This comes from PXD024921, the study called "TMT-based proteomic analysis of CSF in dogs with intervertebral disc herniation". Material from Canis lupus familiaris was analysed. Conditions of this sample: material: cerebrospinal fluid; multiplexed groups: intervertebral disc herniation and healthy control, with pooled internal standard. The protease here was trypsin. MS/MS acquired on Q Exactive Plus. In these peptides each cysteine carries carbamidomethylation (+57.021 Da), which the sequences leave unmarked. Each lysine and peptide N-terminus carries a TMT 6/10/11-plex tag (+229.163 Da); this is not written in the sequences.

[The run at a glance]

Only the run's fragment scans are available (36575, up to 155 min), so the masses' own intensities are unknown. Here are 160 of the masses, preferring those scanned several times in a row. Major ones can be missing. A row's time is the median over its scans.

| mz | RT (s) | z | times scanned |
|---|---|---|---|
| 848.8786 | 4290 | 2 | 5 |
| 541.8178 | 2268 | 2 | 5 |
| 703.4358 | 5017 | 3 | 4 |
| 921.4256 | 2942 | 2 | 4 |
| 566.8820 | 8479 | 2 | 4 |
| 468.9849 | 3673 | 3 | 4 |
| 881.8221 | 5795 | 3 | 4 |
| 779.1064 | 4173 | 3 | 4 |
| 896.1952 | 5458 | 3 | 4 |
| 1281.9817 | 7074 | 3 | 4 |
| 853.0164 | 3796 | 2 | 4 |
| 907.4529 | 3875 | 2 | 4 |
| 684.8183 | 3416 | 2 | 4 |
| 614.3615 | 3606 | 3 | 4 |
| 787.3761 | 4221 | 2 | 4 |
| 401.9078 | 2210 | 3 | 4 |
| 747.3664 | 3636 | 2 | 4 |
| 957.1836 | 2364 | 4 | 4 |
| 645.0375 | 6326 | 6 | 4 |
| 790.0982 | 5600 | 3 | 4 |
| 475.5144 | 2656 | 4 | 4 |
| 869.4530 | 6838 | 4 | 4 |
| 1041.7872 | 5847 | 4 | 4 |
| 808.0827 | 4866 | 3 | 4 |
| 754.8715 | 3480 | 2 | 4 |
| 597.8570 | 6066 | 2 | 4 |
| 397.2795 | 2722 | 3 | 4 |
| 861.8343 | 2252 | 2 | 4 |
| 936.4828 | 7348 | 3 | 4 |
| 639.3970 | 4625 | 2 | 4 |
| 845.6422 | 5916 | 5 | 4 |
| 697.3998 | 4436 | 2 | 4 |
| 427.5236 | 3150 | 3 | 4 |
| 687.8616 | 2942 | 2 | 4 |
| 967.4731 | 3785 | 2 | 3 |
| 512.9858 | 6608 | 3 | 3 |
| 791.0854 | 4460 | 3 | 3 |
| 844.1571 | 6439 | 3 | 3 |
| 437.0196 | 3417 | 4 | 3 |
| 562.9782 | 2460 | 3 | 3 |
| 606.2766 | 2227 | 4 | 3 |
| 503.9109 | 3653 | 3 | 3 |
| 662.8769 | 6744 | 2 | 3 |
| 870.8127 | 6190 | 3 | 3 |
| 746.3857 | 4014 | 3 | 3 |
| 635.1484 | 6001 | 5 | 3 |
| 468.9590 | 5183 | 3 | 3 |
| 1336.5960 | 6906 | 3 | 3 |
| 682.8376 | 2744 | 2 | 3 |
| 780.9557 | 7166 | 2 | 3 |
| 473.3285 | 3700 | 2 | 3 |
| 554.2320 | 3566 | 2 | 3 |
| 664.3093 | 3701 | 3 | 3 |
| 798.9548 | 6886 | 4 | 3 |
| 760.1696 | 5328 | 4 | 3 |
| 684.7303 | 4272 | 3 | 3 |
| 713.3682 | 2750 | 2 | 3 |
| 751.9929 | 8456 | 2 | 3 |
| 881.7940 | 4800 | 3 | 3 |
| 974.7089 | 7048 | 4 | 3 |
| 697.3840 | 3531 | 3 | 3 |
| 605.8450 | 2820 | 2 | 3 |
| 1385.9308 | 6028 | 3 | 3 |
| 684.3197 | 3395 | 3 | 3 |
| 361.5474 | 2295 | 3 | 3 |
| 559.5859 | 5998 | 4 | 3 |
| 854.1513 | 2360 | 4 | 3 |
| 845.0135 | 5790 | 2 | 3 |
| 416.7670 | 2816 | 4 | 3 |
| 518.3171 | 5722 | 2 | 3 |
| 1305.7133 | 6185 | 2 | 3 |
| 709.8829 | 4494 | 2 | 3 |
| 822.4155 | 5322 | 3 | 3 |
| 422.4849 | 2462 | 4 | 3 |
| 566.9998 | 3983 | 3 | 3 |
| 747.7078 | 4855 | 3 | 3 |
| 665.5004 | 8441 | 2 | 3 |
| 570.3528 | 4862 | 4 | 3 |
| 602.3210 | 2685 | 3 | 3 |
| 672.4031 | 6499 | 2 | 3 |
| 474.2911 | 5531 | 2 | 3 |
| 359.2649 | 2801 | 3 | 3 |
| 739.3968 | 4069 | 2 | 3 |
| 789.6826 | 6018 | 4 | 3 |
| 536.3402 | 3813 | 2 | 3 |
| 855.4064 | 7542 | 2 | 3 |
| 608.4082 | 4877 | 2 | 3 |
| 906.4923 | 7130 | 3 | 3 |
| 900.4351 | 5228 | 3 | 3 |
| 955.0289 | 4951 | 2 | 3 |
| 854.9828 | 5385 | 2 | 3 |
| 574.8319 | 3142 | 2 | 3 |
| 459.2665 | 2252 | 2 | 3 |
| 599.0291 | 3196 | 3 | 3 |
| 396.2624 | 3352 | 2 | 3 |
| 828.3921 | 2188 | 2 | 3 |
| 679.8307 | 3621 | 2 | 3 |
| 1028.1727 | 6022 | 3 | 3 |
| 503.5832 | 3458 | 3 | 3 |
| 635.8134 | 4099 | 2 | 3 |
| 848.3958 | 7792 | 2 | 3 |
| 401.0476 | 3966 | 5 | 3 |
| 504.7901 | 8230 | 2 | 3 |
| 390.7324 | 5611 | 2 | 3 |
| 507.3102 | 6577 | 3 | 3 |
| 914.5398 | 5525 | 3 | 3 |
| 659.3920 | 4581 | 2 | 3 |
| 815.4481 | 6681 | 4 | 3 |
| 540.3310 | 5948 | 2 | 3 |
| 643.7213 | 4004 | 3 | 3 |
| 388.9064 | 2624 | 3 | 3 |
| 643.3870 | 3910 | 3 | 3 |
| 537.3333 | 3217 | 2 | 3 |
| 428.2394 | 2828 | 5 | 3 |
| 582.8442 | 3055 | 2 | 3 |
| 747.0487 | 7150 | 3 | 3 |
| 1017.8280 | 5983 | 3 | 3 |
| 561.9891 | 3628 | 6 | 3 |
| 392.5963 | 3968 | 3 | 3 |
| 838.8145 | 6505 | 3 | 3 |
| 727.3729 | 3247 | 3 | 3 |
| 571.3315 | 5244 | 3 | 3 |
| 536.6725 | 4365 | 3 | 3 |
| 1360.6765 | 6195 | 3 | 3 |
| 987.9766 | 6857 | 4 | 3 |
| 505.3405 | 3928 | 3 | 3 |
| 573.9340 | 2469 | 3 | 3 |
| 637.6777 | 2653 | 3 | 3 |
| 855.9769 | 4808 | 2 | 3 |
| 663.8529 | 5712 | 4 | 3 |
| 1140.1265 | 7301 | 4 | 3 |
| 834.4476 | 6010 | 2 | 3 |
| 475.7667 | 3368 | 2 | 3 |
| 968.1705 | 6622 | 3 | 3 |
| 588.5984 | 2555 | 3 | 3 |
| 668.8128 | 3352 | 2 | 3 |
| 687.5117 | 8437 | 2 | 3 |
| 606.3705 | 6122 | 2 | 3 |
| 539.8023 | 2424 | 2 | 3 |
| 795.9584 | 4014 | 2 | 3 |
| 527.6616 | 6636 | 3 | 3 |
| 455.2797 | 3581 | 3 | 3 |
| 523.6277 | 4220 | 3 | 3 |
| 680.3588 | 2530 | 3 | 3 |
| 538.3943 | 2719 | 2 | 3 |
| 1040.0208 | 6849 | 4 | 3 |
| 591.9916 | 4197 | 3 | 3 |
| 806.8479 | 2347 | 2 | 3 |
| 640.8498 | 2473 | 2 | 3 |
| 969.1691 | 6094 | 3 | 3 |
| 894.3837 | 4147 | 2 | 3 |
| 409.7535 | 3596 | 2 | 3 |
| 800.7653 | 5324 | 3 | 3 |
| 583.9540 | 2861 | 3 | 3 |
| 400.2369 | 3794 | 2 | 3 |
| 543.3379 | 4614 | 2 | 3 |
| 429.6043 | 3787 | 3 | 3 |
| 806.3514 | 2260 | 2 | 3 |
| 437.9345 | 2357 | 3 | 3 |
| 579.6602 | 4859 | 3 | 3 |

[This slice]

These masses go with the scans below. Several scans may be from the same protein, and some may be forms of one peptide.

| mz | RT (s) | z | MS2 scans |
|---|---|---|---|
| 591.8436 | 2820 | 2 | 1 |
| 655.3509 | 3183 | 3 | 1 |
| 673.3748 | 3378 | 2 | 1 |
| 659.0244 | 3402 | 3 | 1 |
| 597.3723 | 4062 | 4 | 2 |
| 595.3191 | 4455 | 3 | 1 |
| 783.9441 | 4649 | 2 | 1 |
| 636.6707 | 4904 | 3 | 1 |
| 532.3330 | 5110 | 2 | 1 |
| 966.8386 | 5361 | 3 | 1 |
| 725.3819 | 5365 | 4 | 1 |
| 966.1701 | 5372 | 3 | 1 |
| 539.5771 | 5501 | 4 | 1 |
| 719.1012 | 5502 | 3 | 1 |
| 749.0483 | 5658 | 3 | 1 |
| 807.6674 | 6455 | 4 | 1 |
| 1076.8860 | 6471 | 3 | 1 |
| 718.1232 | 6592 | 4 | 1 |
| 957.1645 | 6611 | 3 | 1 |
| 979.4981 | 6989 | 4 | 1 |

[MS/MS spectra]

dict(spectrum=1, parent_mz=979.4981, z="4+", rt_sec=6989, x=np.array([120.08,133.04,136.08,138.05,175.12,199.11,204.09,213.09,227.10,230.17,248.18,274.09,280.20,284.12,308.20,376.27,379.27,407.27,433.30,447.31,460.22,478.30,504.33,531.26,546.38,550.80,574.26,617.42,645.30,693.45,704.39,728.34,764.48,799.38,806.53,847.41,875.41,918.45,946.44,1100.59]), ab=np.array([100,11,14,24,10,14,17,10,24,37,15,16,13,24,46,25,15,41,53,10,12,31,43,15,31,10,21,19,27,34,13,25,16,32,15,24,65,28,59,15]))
Assigned peaks: -
Leading candidate: none found

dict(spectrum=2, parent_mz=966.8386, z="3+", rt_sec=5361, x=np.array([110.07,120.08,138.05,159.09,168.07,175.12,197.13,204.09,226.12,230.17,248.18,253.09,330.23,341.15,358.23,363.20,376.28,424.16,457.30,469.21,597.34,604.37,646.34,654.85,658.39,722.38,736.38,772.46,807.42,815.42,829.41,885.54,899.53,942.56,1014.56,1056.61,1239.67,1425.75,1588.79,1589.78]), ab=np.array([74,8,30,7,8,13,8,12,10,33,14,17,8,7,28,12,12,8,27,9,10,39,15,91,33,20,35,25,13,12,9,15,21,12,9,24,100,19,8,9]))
Assigned peaks: 175.12 (y1 +R); 363.20 (y3 +TS); 658.39 (y6 +PVV); 899.53 (y8 +QL); 1014.56 (y9 +D); 1239.67 (y11 +PQ); 1425.75 (y12 +W); 358.23 (b1 +Q); 457.30 (b2 +V); 604.37 (b3 +F); 772.46 (b5 +PA); 885.54 (b6 +L); 942.56 (b7 +G); 1056.61 (b8 +N); 597.34 (b9 2+ +H); 654.85 (b10 2+ +D); 736.38 (b11 2+ +Y); 646.34 (b10-NH3 2+); 330.23 (a1); 197.13 (int(PV)); 226.12 (int(PQ)); 253.09 (int(HD)); 341.15 (int(PQD)); 424.16 (int(GNHD)); 469.21 (int(PQDQ)); 110.07 (imm. H); 120.08 (imm. F); 159.09 (imm. W); 230.17 (intact tag)
Leading candidate: QVFPALGNHDYWPQDQLPVVTSR isolated at M+2
Chance of being right: 0.99
Alternative assignments: -

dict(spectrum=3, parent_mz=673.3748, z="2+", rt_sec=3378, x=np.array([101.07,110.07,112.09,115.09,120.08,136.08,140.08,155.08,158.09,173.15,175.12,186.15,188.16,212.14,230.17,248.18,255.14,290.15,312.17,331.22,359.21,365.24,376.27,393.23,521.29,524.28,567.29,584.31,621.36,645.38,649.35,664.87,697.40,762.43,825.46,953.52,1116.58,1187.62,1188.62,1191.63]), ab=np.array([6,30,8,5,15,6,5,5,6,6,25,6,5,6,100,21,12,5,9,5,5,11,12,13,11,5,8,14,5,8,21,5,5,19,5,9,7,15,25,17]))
Assigned peaks: 175.12 (y1 +R); 584.31 (y6); 697.40 (y7 +L); 825.46 (y8 +Q); 953.52 (y9 +Q); 393.23 (b1 +Y); 521.29 (b2 +Q); 649.35 (b3 +Q); 762.43 (b4 +L); 158.09 (y1-NH3); 255.14 (y2-NH3); 312.17 (y3-NH3); 567.29 (y6-NH3); 365.24 (a1); 621.36 (a3); 101.07 (imm. Q); 112.09 (imm. R-NH3); 136.08 (imm. Y); 230.17 (intact tag)
Leading candidate: YQQLPGTGPR
Chance of being right: 0.99
Alternative assignments: -

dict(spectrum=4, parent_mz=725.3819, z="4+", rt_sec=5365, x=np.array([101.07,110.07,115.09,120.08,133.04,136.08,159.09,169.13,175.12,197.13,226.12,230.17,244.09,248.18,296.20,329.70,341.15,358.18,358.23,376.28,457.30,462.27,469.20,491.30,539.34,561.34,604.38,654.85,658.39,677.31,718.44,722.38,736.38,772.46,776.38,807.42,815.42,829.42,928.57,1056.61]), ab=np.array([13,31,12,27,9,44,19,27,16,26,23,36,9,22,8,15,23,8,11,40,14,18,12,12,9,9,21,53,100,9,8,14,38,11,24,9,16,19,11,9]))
Assigned peaks: 175.12 (y1 +R); 462.27 (y4 +VTS); 561.34 (y5 +V); 658.39 (y6 +P); 329.70 (y6 2+); 358.23 (b1 +Q); 457.30 (b2 +V); 772.46 (b5 +FPA); 1056.61 (b8 +LGN); 654.85 (b10 2+ +HD); 736.38 (b11 2+ +Y); 829.42 (b12 2+ +W); 169.13 (int(PV-CO)); 197.13 (int(PV)); 226.12 (int(PQ)); 244.09 (int(QD)); 296.20 (int(PVV)); 341.15 (int(PQD)); 469.20 (int(PQDQ)); 101.07 (imm. Q); 110.07 (imm. H); 120.08 (imm. F); 136.08 (imm. Y); 159.09 (imm. W); 230.17 (intact tag)
Leading candidate: QVFPALGNHDYWPQDQLPVVTSR isolated at M+2
Chance of being right: 0.98
Alternative assignments: -

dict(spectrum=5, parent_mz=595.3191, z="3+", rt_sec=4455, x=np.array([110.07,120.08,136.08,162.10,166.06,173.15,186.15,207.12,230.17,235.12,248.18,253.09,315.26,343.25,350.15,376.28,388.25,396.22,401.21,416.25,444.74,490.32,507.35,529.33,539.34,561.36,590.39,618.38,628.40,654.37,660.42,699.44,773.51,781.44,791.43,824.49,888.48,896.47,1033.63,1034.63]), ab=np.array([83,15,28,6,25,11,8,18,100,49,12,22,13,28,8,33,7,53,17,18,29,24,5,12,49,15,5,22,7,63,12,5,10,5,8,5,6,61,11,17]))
Assigned peaks: 376.28 (y1 +K); 539.34 (y2 +Y); 654.37 (y3 +D); 791.43 (y4 +H); 396.22 (y4 2+); 888.48 (y5 +P); 444.74 (y5 2+); 343.25 (b1 +L); 490.32 (b2 +F); 618.38 (b3 +Q); 781.44 (b4 +Y); 896.47 (b5 +D); 315.26 (a1); 590.39 (a3); 207.12 (int(PH-CO)); 235.12 (int(PH)); 253.09 (int(HD)); 350.15 (int(DPH)); 110.07 (imm. H); 120.08 (imm. F); 136.08 (imm. Y); 230.17 (intact tag)
Leading candidate: LFQYDPHDYK
Chance of being right: 0.99
Alternative assignments: -

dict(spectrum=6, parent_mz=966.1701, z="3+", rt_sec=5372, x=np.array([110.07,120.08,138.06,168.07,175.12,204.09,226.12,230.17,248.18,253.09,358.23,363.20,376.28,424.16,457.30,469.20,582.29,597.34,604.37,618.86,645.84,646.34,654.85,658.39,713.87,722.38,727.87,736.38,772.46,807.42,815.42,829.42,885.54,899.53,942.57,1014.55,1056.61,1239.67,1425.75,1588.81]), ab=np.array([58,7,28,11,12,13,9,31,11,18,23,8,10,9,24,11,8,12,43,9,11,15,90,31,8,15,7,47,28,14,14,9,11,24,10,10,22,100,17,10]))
Assigned peaks: 175.12 (y1 +R); 363.20 (y3 +TS); 658.39 (y6 +PVV); 899.53 (y8 +QL); 1014.55 (y9 +D); 1239.67 (y11 +PQ); 1425.75 (y12 +W); 1588.81 (y13 +Y); 358.23 (b1 +Q); 457.30 (b2 +V); 604.37 (b3 +F); 772.46 (b5 +PA); 885.54 (b6 +L); 942.57 (b7 +G); 1056.61 (b8 +N); 597.34 (b9 2+ +H); 654.85 (b10 2+ +D); 736.38 (b11 2+ +Y); 829.42 (b12 2+ +W); 645.84 (b10-H2O 2+); 646.34 (b10-NH3 2+); 727.87 (b11-NH3 2+); 226.12 (int(PQ)); 253.09 (int(HD)); 424.16 (int(GNHD)); 469.20 (int(PQDQ)); 582.29 (int(PQDQL)); 110.07 (imm. H); 120.08 (imm. F); 230.17 (intact tag)
Leading candidate: QVFPALGNHDYWPQDQLPVVTSR
Chance of being right: 0.99
Alternative assignments: -

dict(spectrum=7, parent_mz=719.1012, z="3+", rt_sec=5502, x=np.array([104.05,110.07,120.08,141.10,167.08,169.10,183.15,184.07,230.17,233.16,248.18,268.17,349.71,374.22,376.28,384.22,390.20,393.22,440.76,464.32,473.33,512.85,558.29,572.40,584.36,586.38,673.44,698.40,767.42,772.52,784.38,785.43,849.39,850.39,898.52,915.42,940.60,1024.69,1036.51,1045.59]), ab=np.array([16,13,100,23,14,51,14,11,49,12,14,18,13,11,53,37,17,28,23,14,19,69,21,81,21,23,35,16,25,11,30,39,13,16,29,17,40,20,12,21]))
Assigned peaks: 376.28 (y1 +K); 572.40 (y3 +PV); 673.44 (y4 +T); 772.52 (y5 +V); 940.60 (y7 +PA); 374.22 (b2 +GS); 584.36 (b4 +PI); 698.40 (b5 +N); 785.43 (b6 +S); 898.52 (b7 +L); 1045.59 (b8 +F); 767.42 (b6-H2O); 141.10 (int(AP-CO)); 169.10 (int(AP)); 268.17 (int(VAP)); 120.08 (imm. F); 230.17 (intact tag)
Leading candidate: GSPINSLFVAPAVTPVK
Chance of being right: 0.99
Alternative assignments: -

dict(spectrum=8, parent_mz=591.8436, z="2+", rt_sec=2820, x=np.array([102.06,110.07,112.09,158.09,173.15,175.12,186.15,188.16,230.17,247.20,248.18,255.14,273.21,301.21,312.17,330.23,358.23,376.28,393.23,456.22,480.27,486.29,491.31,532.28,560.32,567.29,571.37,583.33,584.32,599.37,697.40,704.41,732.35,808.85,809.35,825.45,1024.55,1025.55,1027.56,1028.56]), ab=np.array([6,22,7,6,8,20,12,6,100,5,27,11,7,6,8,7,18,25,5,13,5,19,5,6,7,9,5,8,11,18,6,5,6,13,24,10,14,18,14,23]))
Compared with scan 3, this peptide measures about 163.06 Da lighter. The peaks in common include scan 3's y1, y6, y7 and y8. Shifted by that mass: that scan's b2 to 358.23 (b1 here), b3 to 486.29 (b2 here), b4 to 599.37 (b3 here).
Assigned peaks: 175.12 (y1 +R); 584.32 (y6); 697.40 (y7 +L); 825.45 (y8 +Q); 358.23 (b1 +Q); 486.29 (b2 +Q); 599.37 (b3 +L); 158.09 (y1-NH3); 255.14 (y2-NH3); 312.17 (y3-NH3); 567.29 (y6-NH3); 330.23 (a1); 571.37 (a3); 583.33 (precursor-NH3 2+); 112.09 (imm. R-NH3); 230.17 (intact tag)
Leading candidate: QQLPGTGPR
Chance of being right: 0.99
Alternative assignments: -

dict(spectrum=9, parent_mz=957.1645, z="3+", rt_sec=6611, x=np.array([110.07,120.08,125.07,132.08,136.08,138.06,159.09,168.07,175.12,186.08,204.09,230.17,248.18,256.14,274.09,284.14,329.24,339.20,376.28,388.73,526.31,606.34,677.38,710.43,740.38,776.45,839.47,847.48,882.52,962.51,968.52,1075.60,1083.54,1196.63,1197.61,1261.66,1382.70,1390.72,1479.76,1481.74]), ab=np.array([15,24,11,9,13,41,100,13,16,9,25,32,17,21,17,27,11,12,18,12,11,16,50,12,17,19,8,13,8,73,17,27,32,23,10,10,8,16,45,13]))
Assigned peaks: 175.12 (y1 +R); 526.31 (y4 +HTL); 710.43 (y6 +AL); 839.47 (y7 +E); 968.52 (y8 +E); 1083.54 (y9 +D); 1196.63 (y10 +L); 1382.70 (y11 +W); 1479.76 (y12 +P); 740.38 (y12 2+); 329.24 (b1 +V); 606.34 (b3 +YN); 677.38 (b4 +A); 776.45 (b5 +V); 847.48 (b6 +A); 962.51 (b7 +D); 1075.60 (b8 +L); 1390.72 (b10 +WE); 256.14 (int(PW-CO)); 284.14 (int(PW)); 110.07 (imm. H); 136.08 (imm. Y); 159.09 (imm. W); 230.17 (intact tag)
Leading candidate: VYNAVADLWEPWLDEEALHTLR
Chance of being right: 0.99
Alternative assignments: -

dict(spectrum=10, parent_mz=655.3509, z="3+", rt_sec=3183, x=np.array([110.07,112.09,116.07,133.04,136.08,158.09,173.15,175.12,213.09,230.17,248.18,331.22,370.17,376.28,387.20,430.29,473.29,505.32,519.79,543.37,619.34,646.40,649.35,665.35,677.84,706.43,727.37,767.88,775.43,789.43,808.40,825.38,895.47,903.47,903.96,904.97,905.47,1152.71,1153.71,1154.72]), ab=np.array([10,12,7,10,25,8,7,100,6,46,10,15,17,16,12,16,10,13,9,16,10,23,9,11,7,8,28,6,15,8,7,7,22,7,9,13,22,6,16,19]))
Assigned peaks: 175.12 (y1 +R); 387.20 (y3 +PD); 727.37 (y7); 767.88 (y14 2+); 331.22 (b1 +T); 430.29 (b2 +V); 543.37 (b3 +I); 706.43 (b4 +Y); 619.34 (b9 2+); 789.43 (b13 2+); 895.47 (b15 2+ +PD); 158.09 (y1-NH3); 370.17 (y3-NH3); 649.35 (precursor-H2O 3+); 213.09 (int(PD)); 112.09 (imm. R-NH3); 136.08 (imm. Y); 230.17 (intact tag)
Leading candidate: TVIYSSSNRPSGVPDR
Chance of being right: 0.90
Alternative assignments: -

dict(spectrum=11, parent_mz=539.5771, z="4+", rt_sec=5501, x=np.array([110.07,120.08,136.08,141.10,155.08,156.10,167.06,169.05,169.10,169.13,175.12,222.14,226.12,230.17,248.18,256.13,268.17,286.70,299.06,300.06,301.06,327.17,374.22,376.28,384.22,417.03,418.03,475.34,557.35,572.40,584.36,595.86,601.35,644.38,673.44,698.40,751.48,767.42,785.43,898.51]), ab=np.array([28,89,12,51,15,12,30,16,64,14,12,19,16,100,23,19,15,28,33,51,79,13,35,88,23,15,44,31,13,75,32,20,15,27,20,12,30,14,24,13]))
Same neutral mass as scan 7, in a different charge state and at about the same time. Recurring here: that scan's b2, b4, b5, b6, b7, y1, y3 and y4.
Assigned peaks: 376.28 (y1 +K); 475.34 (y2 +V); 572.40 (y3 +P); 286.70 (y3 2+); 673.44 (y4 +T); 374.22 (b2 +GS); 584.36 (b4 +PI); 698.40 (b5 +N); 785.43 (b6 +S); 898.51 (b7 +L); 767.42 (b6-H2O); 268.17 (int(VAP)); 120.08 (imm. F); 230.17 (intact tag)
Leading candidate: GSPINSLFVAPAVTPVK
Chance of being right: 0.99
Alternative assignments: -

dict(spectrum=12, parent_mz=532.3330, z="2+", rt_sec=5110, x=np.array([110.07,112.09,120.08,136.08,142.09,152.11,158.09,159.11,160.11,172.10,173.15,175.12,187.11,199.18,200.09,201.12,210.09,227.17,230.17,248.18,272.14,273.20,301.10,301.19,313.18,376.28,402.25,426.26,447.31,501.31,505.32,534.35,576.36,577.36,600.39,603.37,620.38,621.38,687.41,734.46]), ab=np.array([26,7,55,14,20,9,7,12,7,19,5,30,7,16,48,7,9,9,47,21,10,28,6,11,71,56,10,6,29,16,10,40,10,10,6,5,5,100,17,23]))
Assigned peaks: -
Leading candidate: unidentified

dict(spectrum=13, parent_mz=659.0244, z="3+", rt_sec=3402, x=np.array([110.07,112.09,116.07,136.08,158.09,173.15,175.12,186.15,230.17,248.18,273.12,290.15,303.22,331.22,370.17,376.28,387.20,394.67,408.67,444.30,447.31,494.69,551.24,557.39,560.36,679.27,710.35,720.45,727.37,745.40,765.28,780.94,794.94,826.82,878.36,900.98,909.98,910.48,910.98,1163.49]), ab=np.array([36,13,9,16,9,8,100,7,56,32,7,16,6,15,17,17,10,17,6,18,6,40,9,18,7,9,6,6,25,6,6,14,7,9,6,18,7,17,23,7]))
Assigned peaks: 175.12 (y1 +R); 290.15 (y2 +D); 387.20 (y3 +P); 727.37 (y7); 331.22 (b1 +T); 444.30 (b2 +L); 557.39 (b3 +I); 720.45 (b4 +Y); 745.40 (b12 2+); 794.94 (b13 2+ +V); 900.98 (b15 2+ +PD); 158.09 (y1-NH3); 273.12 (y2-NH3); 370.17 (y3-NH3); 710.35 (y7-NH3); 303.22 (a1); 112.09 (imm. R-NH3); 136.08 (imm. Y); 230.17 (intact tag)
Leading candidate: TLIYGNSNRPSGVPDR
Chance of being right: 0.98
Alternative assignments: -

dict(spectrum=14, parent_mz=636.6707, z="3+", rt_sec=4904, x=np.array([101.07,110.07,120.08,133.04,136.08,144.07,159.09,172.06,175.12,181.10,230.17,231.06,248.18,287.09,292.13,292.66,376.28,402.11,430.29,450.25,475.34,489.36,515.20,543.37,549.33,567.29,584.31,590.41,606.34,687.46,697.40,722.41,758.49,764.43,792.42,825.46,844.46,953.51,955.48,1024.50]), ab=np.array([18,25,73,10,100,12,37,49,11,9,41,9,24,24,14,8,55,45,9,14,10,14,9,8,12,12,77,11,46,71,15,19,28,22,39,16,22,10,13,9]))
Compared with scan 3, this peptide measures about 562.26 Da heavier. Recurring here: scan 3's y1, y6, y7, y8 and y9. Moved by the same mass: scan 3's b1 to 955.48 (b6 here).
Assigned peaks: 175.12 (y1 +R); 584.31 (y6); 292.66 (y6 2+); 697.40 (y7 +L); 825.46 (y8 +Q); 953.51 (y9 +Q); 450.25 (b2 +GY); 549.33 (b3 +V); 606.34 (b4 +G); 792.42 (b5 +W); 955.48 (b6 +Y); 567.29 (y6-NH3); 764.43 (a5); 101.07 (imm. Q); 136.08 (imm. Y); 159.09 (imm. W); 230.17 (intact tag)
Leading candidate: GYVGWYQQLPGTGPR
Chance of being right: 0.99
Alternative assignments: -

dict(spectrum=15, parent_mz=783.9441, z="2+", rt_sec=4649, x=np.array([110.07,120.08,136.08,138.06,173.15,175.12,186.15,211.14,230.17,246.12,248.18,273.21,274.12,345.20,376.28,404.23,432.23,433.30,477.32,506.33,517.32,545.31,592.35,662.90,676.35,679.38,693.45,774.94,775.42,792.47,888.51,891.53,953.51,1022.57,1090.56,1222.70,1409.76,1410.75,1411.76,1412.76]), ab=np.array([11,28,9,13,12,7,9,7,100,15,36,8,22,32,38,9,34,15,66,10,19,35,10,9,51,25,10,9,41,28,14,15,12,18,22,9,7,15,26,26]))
Assigned peaks: 376.28 (y1 +K); 477.32 (y2 +T); 592.35 (y3 +D); 679.38 (y4 +S); 792.47 (y5 +L); 891.53 (y6 +V); 1022.57 (y7 +M); 1222.70 (y9 +SI); 345.20 (b1 +D); 432.23 (b2 +S); 545.31 (b3 +I); 676.35 (b4 +M); 775.42 (b5 +V); 888.51 (b6 +L); 1090.56 (b8 +SD); 404.23 (a2); 517.32 (a3); 774.94 (precursor-H2O 2+); 230.17 (intact tag)
Leading candidate: DSIMVLSDTK
Chance of being right: 0.99
Alternative assignments: -

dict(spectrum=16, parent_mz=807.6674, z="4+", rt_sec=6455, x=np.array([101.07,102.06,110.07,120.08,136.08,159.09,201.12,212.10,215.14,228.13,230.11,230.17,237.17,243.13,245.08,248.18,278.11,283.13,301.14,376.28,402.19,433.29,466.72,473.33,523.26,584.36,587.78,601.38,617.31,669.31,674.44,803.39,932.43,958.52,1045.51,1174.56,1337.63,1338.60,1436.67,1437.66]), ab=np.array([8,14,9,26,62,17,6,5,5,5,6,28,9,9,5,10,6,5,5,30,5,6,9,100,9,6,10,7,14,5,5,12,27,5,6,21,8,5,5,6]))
Assigned peaks: 376.28 (y1 +K); 473.33 (y2 +P); 237.17 (y2 2+); 601.38 (y3 +Q); 958.52 (y6 +EDL); 617.31 (b4); 803.39 (b5 +W); 932.43 (b6 +E); 1045.51 (b7 +L); 1174.56 (b8 +E); 1337.63 (b9 +Y); 1436.67 (b10 +V); 584.36 (y3-NH3); 212.10 (int(TQ-H2O)); 215.14 (int(LT)); 228.13 (int(NI)); 230.11 (int(TQ)); 243.13 (int(EL)); 245.08 (int(ED)); 278.11 (int(YN)); 101.07 (imm. Q); 102.06 (imm. E); 136.08 (imm. Y); 159.09 (imm. W); 230.17 (intact tag); 1437.66 (b10 isotope)
Leading candidate: GESNWELEYVLTQTYNIEDLQPK
Chance of being right: 0.99
Alternative assignments: -

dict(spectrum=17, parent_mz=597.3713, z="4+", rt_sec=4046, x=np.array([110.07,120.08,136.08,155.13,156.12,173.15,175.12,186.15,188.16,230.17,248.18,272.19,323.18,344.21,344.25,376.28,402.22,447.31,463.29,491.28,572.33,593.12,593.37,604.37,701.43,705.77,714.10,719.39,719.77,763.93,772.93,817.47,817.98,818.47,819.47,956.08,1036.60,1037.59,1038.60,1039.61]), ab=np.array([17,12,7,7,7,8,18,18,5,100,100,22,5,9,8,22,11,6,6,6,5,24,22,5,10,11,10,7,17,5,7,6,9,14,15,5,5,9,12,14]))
Assigned peaks: -
Leading candidate: unassigned

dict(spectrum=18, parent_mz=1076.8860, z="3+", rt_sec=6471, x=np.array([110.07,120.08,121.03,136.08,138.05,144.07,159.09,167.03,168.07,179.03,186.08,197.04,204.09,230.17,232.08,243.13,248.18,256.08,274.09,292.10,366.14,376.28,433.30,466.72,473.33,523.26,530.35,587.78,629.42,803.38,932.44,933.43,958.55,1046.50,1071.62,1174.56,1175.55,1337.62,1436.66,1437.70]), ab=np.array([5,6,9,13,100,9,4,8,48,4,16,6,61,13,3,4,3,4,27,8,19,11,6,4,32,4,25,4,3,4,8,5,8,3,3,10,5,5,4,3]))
Assigned peaks: 376.28 (y1 +K); 473.33 (y2 +P); 958.55 (y6); 1071.62 (y7 +I); 803.38 (b5); 932.44 (b6 +E); 1174.56 (b8 +LE); 1337.62 (b9 +Y); 1436.66 (b10 +V); 136.08 (imm. Y); 159.09 (imm. W); 230.17 (intact tag)
Leading candidate: GESNWELEYVLTQTYNIEDLQPK isolated at M+1
Chance of being right: 0.50
Alternative assignments: GESNWELEYVLTQTYN[+0.9840]IEDLQPK, probability 0.25; GESNWELEYVLTQ[+0.9840]TYNIEDLQPK, probability 0.10
The extra dalton could be deamidation or an isotope peak.

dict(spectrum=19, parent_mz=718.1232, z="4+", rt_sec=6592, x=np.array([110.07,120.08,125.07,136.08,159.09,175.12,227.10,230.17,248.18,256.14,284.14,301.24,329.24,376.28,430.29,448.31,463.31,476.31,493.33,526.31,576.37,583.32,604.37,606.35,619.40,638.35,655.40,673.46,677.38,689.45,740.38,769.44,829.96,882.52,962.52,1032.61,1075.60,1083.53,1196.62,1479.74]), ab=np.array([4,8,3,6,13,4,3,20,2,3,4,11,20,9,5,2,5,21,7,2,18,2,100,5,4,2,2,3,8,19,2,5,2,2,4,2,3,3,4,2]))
Same neutral mass as scan 9, at another charge and at about the same time. Shared peaks include scan 9's b7, b8, y1, y4, y9, y10, y12 and y12 2+.
Assigned peaks: 175.12 (y1 +R); 526.31 (y4 +HTL); 1083.53 (y9); 1196.62 (y10 +L); 1479.74 (y12 +PW); 740.38 (y12 2+); 329.24 (b1 +V); 606.35 (b3 +YN); 677.38 (b4 +A); 962.52 (b7 +VAD); 1075.60 (b8 +L); 301.24 (a1); 110.07 (imm. H); 136.08 (imm. Y); 159.09 (imm. W); 230.17 (intact tag)
Leading candidate: VYNAVADLWEPWLDEEALHTLR
Chance of being right: 0.90
Alternative assignments: -

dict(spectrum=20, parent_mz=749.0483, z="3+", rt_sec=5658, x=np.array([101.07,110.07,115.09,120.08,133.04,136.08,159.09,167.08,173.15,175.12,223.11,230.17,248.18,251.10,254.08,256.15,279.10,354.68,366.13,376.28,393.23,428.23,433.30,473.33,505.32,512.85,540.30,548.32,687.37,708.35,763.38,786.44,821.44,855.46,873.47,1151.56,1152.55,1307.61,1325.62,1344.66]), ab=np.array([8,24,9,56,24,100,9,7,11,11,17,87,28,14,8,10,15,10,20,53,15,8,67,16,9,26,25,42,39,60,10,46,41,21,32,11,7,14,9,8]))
Assigned peaks: 376.28 (y1 +K); 433.30 (y2 +G); 548.32 (y3 +D); 708.35 (y4 +C); 354.68 (y4 2+); 821.44 (y5 +I); 393.23 (b1 +Y); 540.30 (b2 +F); 687.37 (b3 +F); 786.44 (b4 +V); 873.47 (b5 +S); 1151.56 (b7 +YD); 1325.62 (b9 +SS); 855.46 (b5-H2O); 1307.61 (b9-H2O); 223.11 (int(SY-CO)); 251.10 (int(SY)); 279.10 (int(YD)); 366.13 (int(SYD)); 120.08 (imm. F); 133.04 (imm. C(cam)); 136.08 (imm. Y); 230.17 (intact tag)
Leading candidate: YFFVSYDSSVICDGK
Chance of being right: 0.99
Alternative assignments: -

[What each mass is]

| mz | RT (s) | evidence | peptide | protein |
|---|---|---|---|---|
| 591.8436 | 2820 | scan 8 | QQLPGTGPR | Ig-like domain-containing protein (A0A8I3P8D5) |
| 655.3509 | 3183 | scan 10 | TVIYSSSNRPSGVPDR | a variant or close relative of Ig-like domain-containing protein (A0A8I3P8D5) |
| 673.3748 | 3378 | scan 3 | YQQLPGTGPR | Ig-like domain-containing protein (A0A8I3P8D5) |
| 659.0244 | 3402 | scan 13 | TLIYGNSNRPSGVPDR | Ig-like domain-containing protein (A0A8I3P8D5) |
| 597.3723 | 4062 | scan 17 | no label | - |
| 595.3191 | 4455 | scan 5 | LFQYDPHDYK | SMPDL3A |
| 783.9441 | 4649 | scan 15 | DSIMVLSDTK | SMPDL3A |
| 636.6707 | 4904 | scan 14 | GYVGWYQQLPGTGPR | Ig-like domain-containing protein (A0A8I3P8D5) |
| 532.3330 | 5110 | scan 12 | no label | - |
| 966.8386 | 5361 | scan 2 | QVFPALGNHDYWPQDQLPVVTSR isolated at M+2 | SMPDL3A |
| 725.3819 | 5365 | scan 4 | QVFPALGNHDYWPQDQLPVVTSR isolated at M+2 | SMPDL3A |
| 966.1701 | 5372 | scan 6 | QVFPALGNHDYWPQDQLPVVTSR | SMPDL3A |
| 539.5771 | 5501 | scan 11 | GSPINSLFVAPAVTPVK | SMPDL3A |
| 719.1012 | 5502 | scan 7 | GSPINSLFVAPAVTPVK | SMPDL3A |
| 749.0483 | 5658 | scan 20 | YFFVSYDSSVICDGK | SMPDL3A |
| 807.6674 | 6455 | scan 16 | GESNWELEYVLTQTYNIEDLQPK | SMPDL3A |
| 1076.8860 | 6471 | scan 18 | GESNWELEYVLTQTYNIEDLQPK isolated at M+1 (uncertain) | SMPDL3A |
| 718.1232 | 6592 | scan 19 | VYNAVADLWEPWLDEEALHTLR | SMPDL3A |
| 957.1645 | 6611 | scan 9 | VYNAVADLWEPWLDEEALHTLR | SMPDL3A |
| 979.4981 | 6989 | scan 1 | no label | - |

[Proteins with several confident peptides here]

- Scans 2, 4, 5, 6, 7, 9, 11, 15, 16, 18, 19 and 20: 7 peptides of Acid sphingomyelinase-like phosphodiesterase (SMPDL3A, A0A8C0MYI6). These scans cover residues 144-188, 297-323, 337-346, 364-386 and 409-423 of its 453 residues.
- Scans 3, 8, 10, 13 and 14: 5 peptides of Ig-like domain-containing protein (A0A8I3P8D5) or of its close relatives.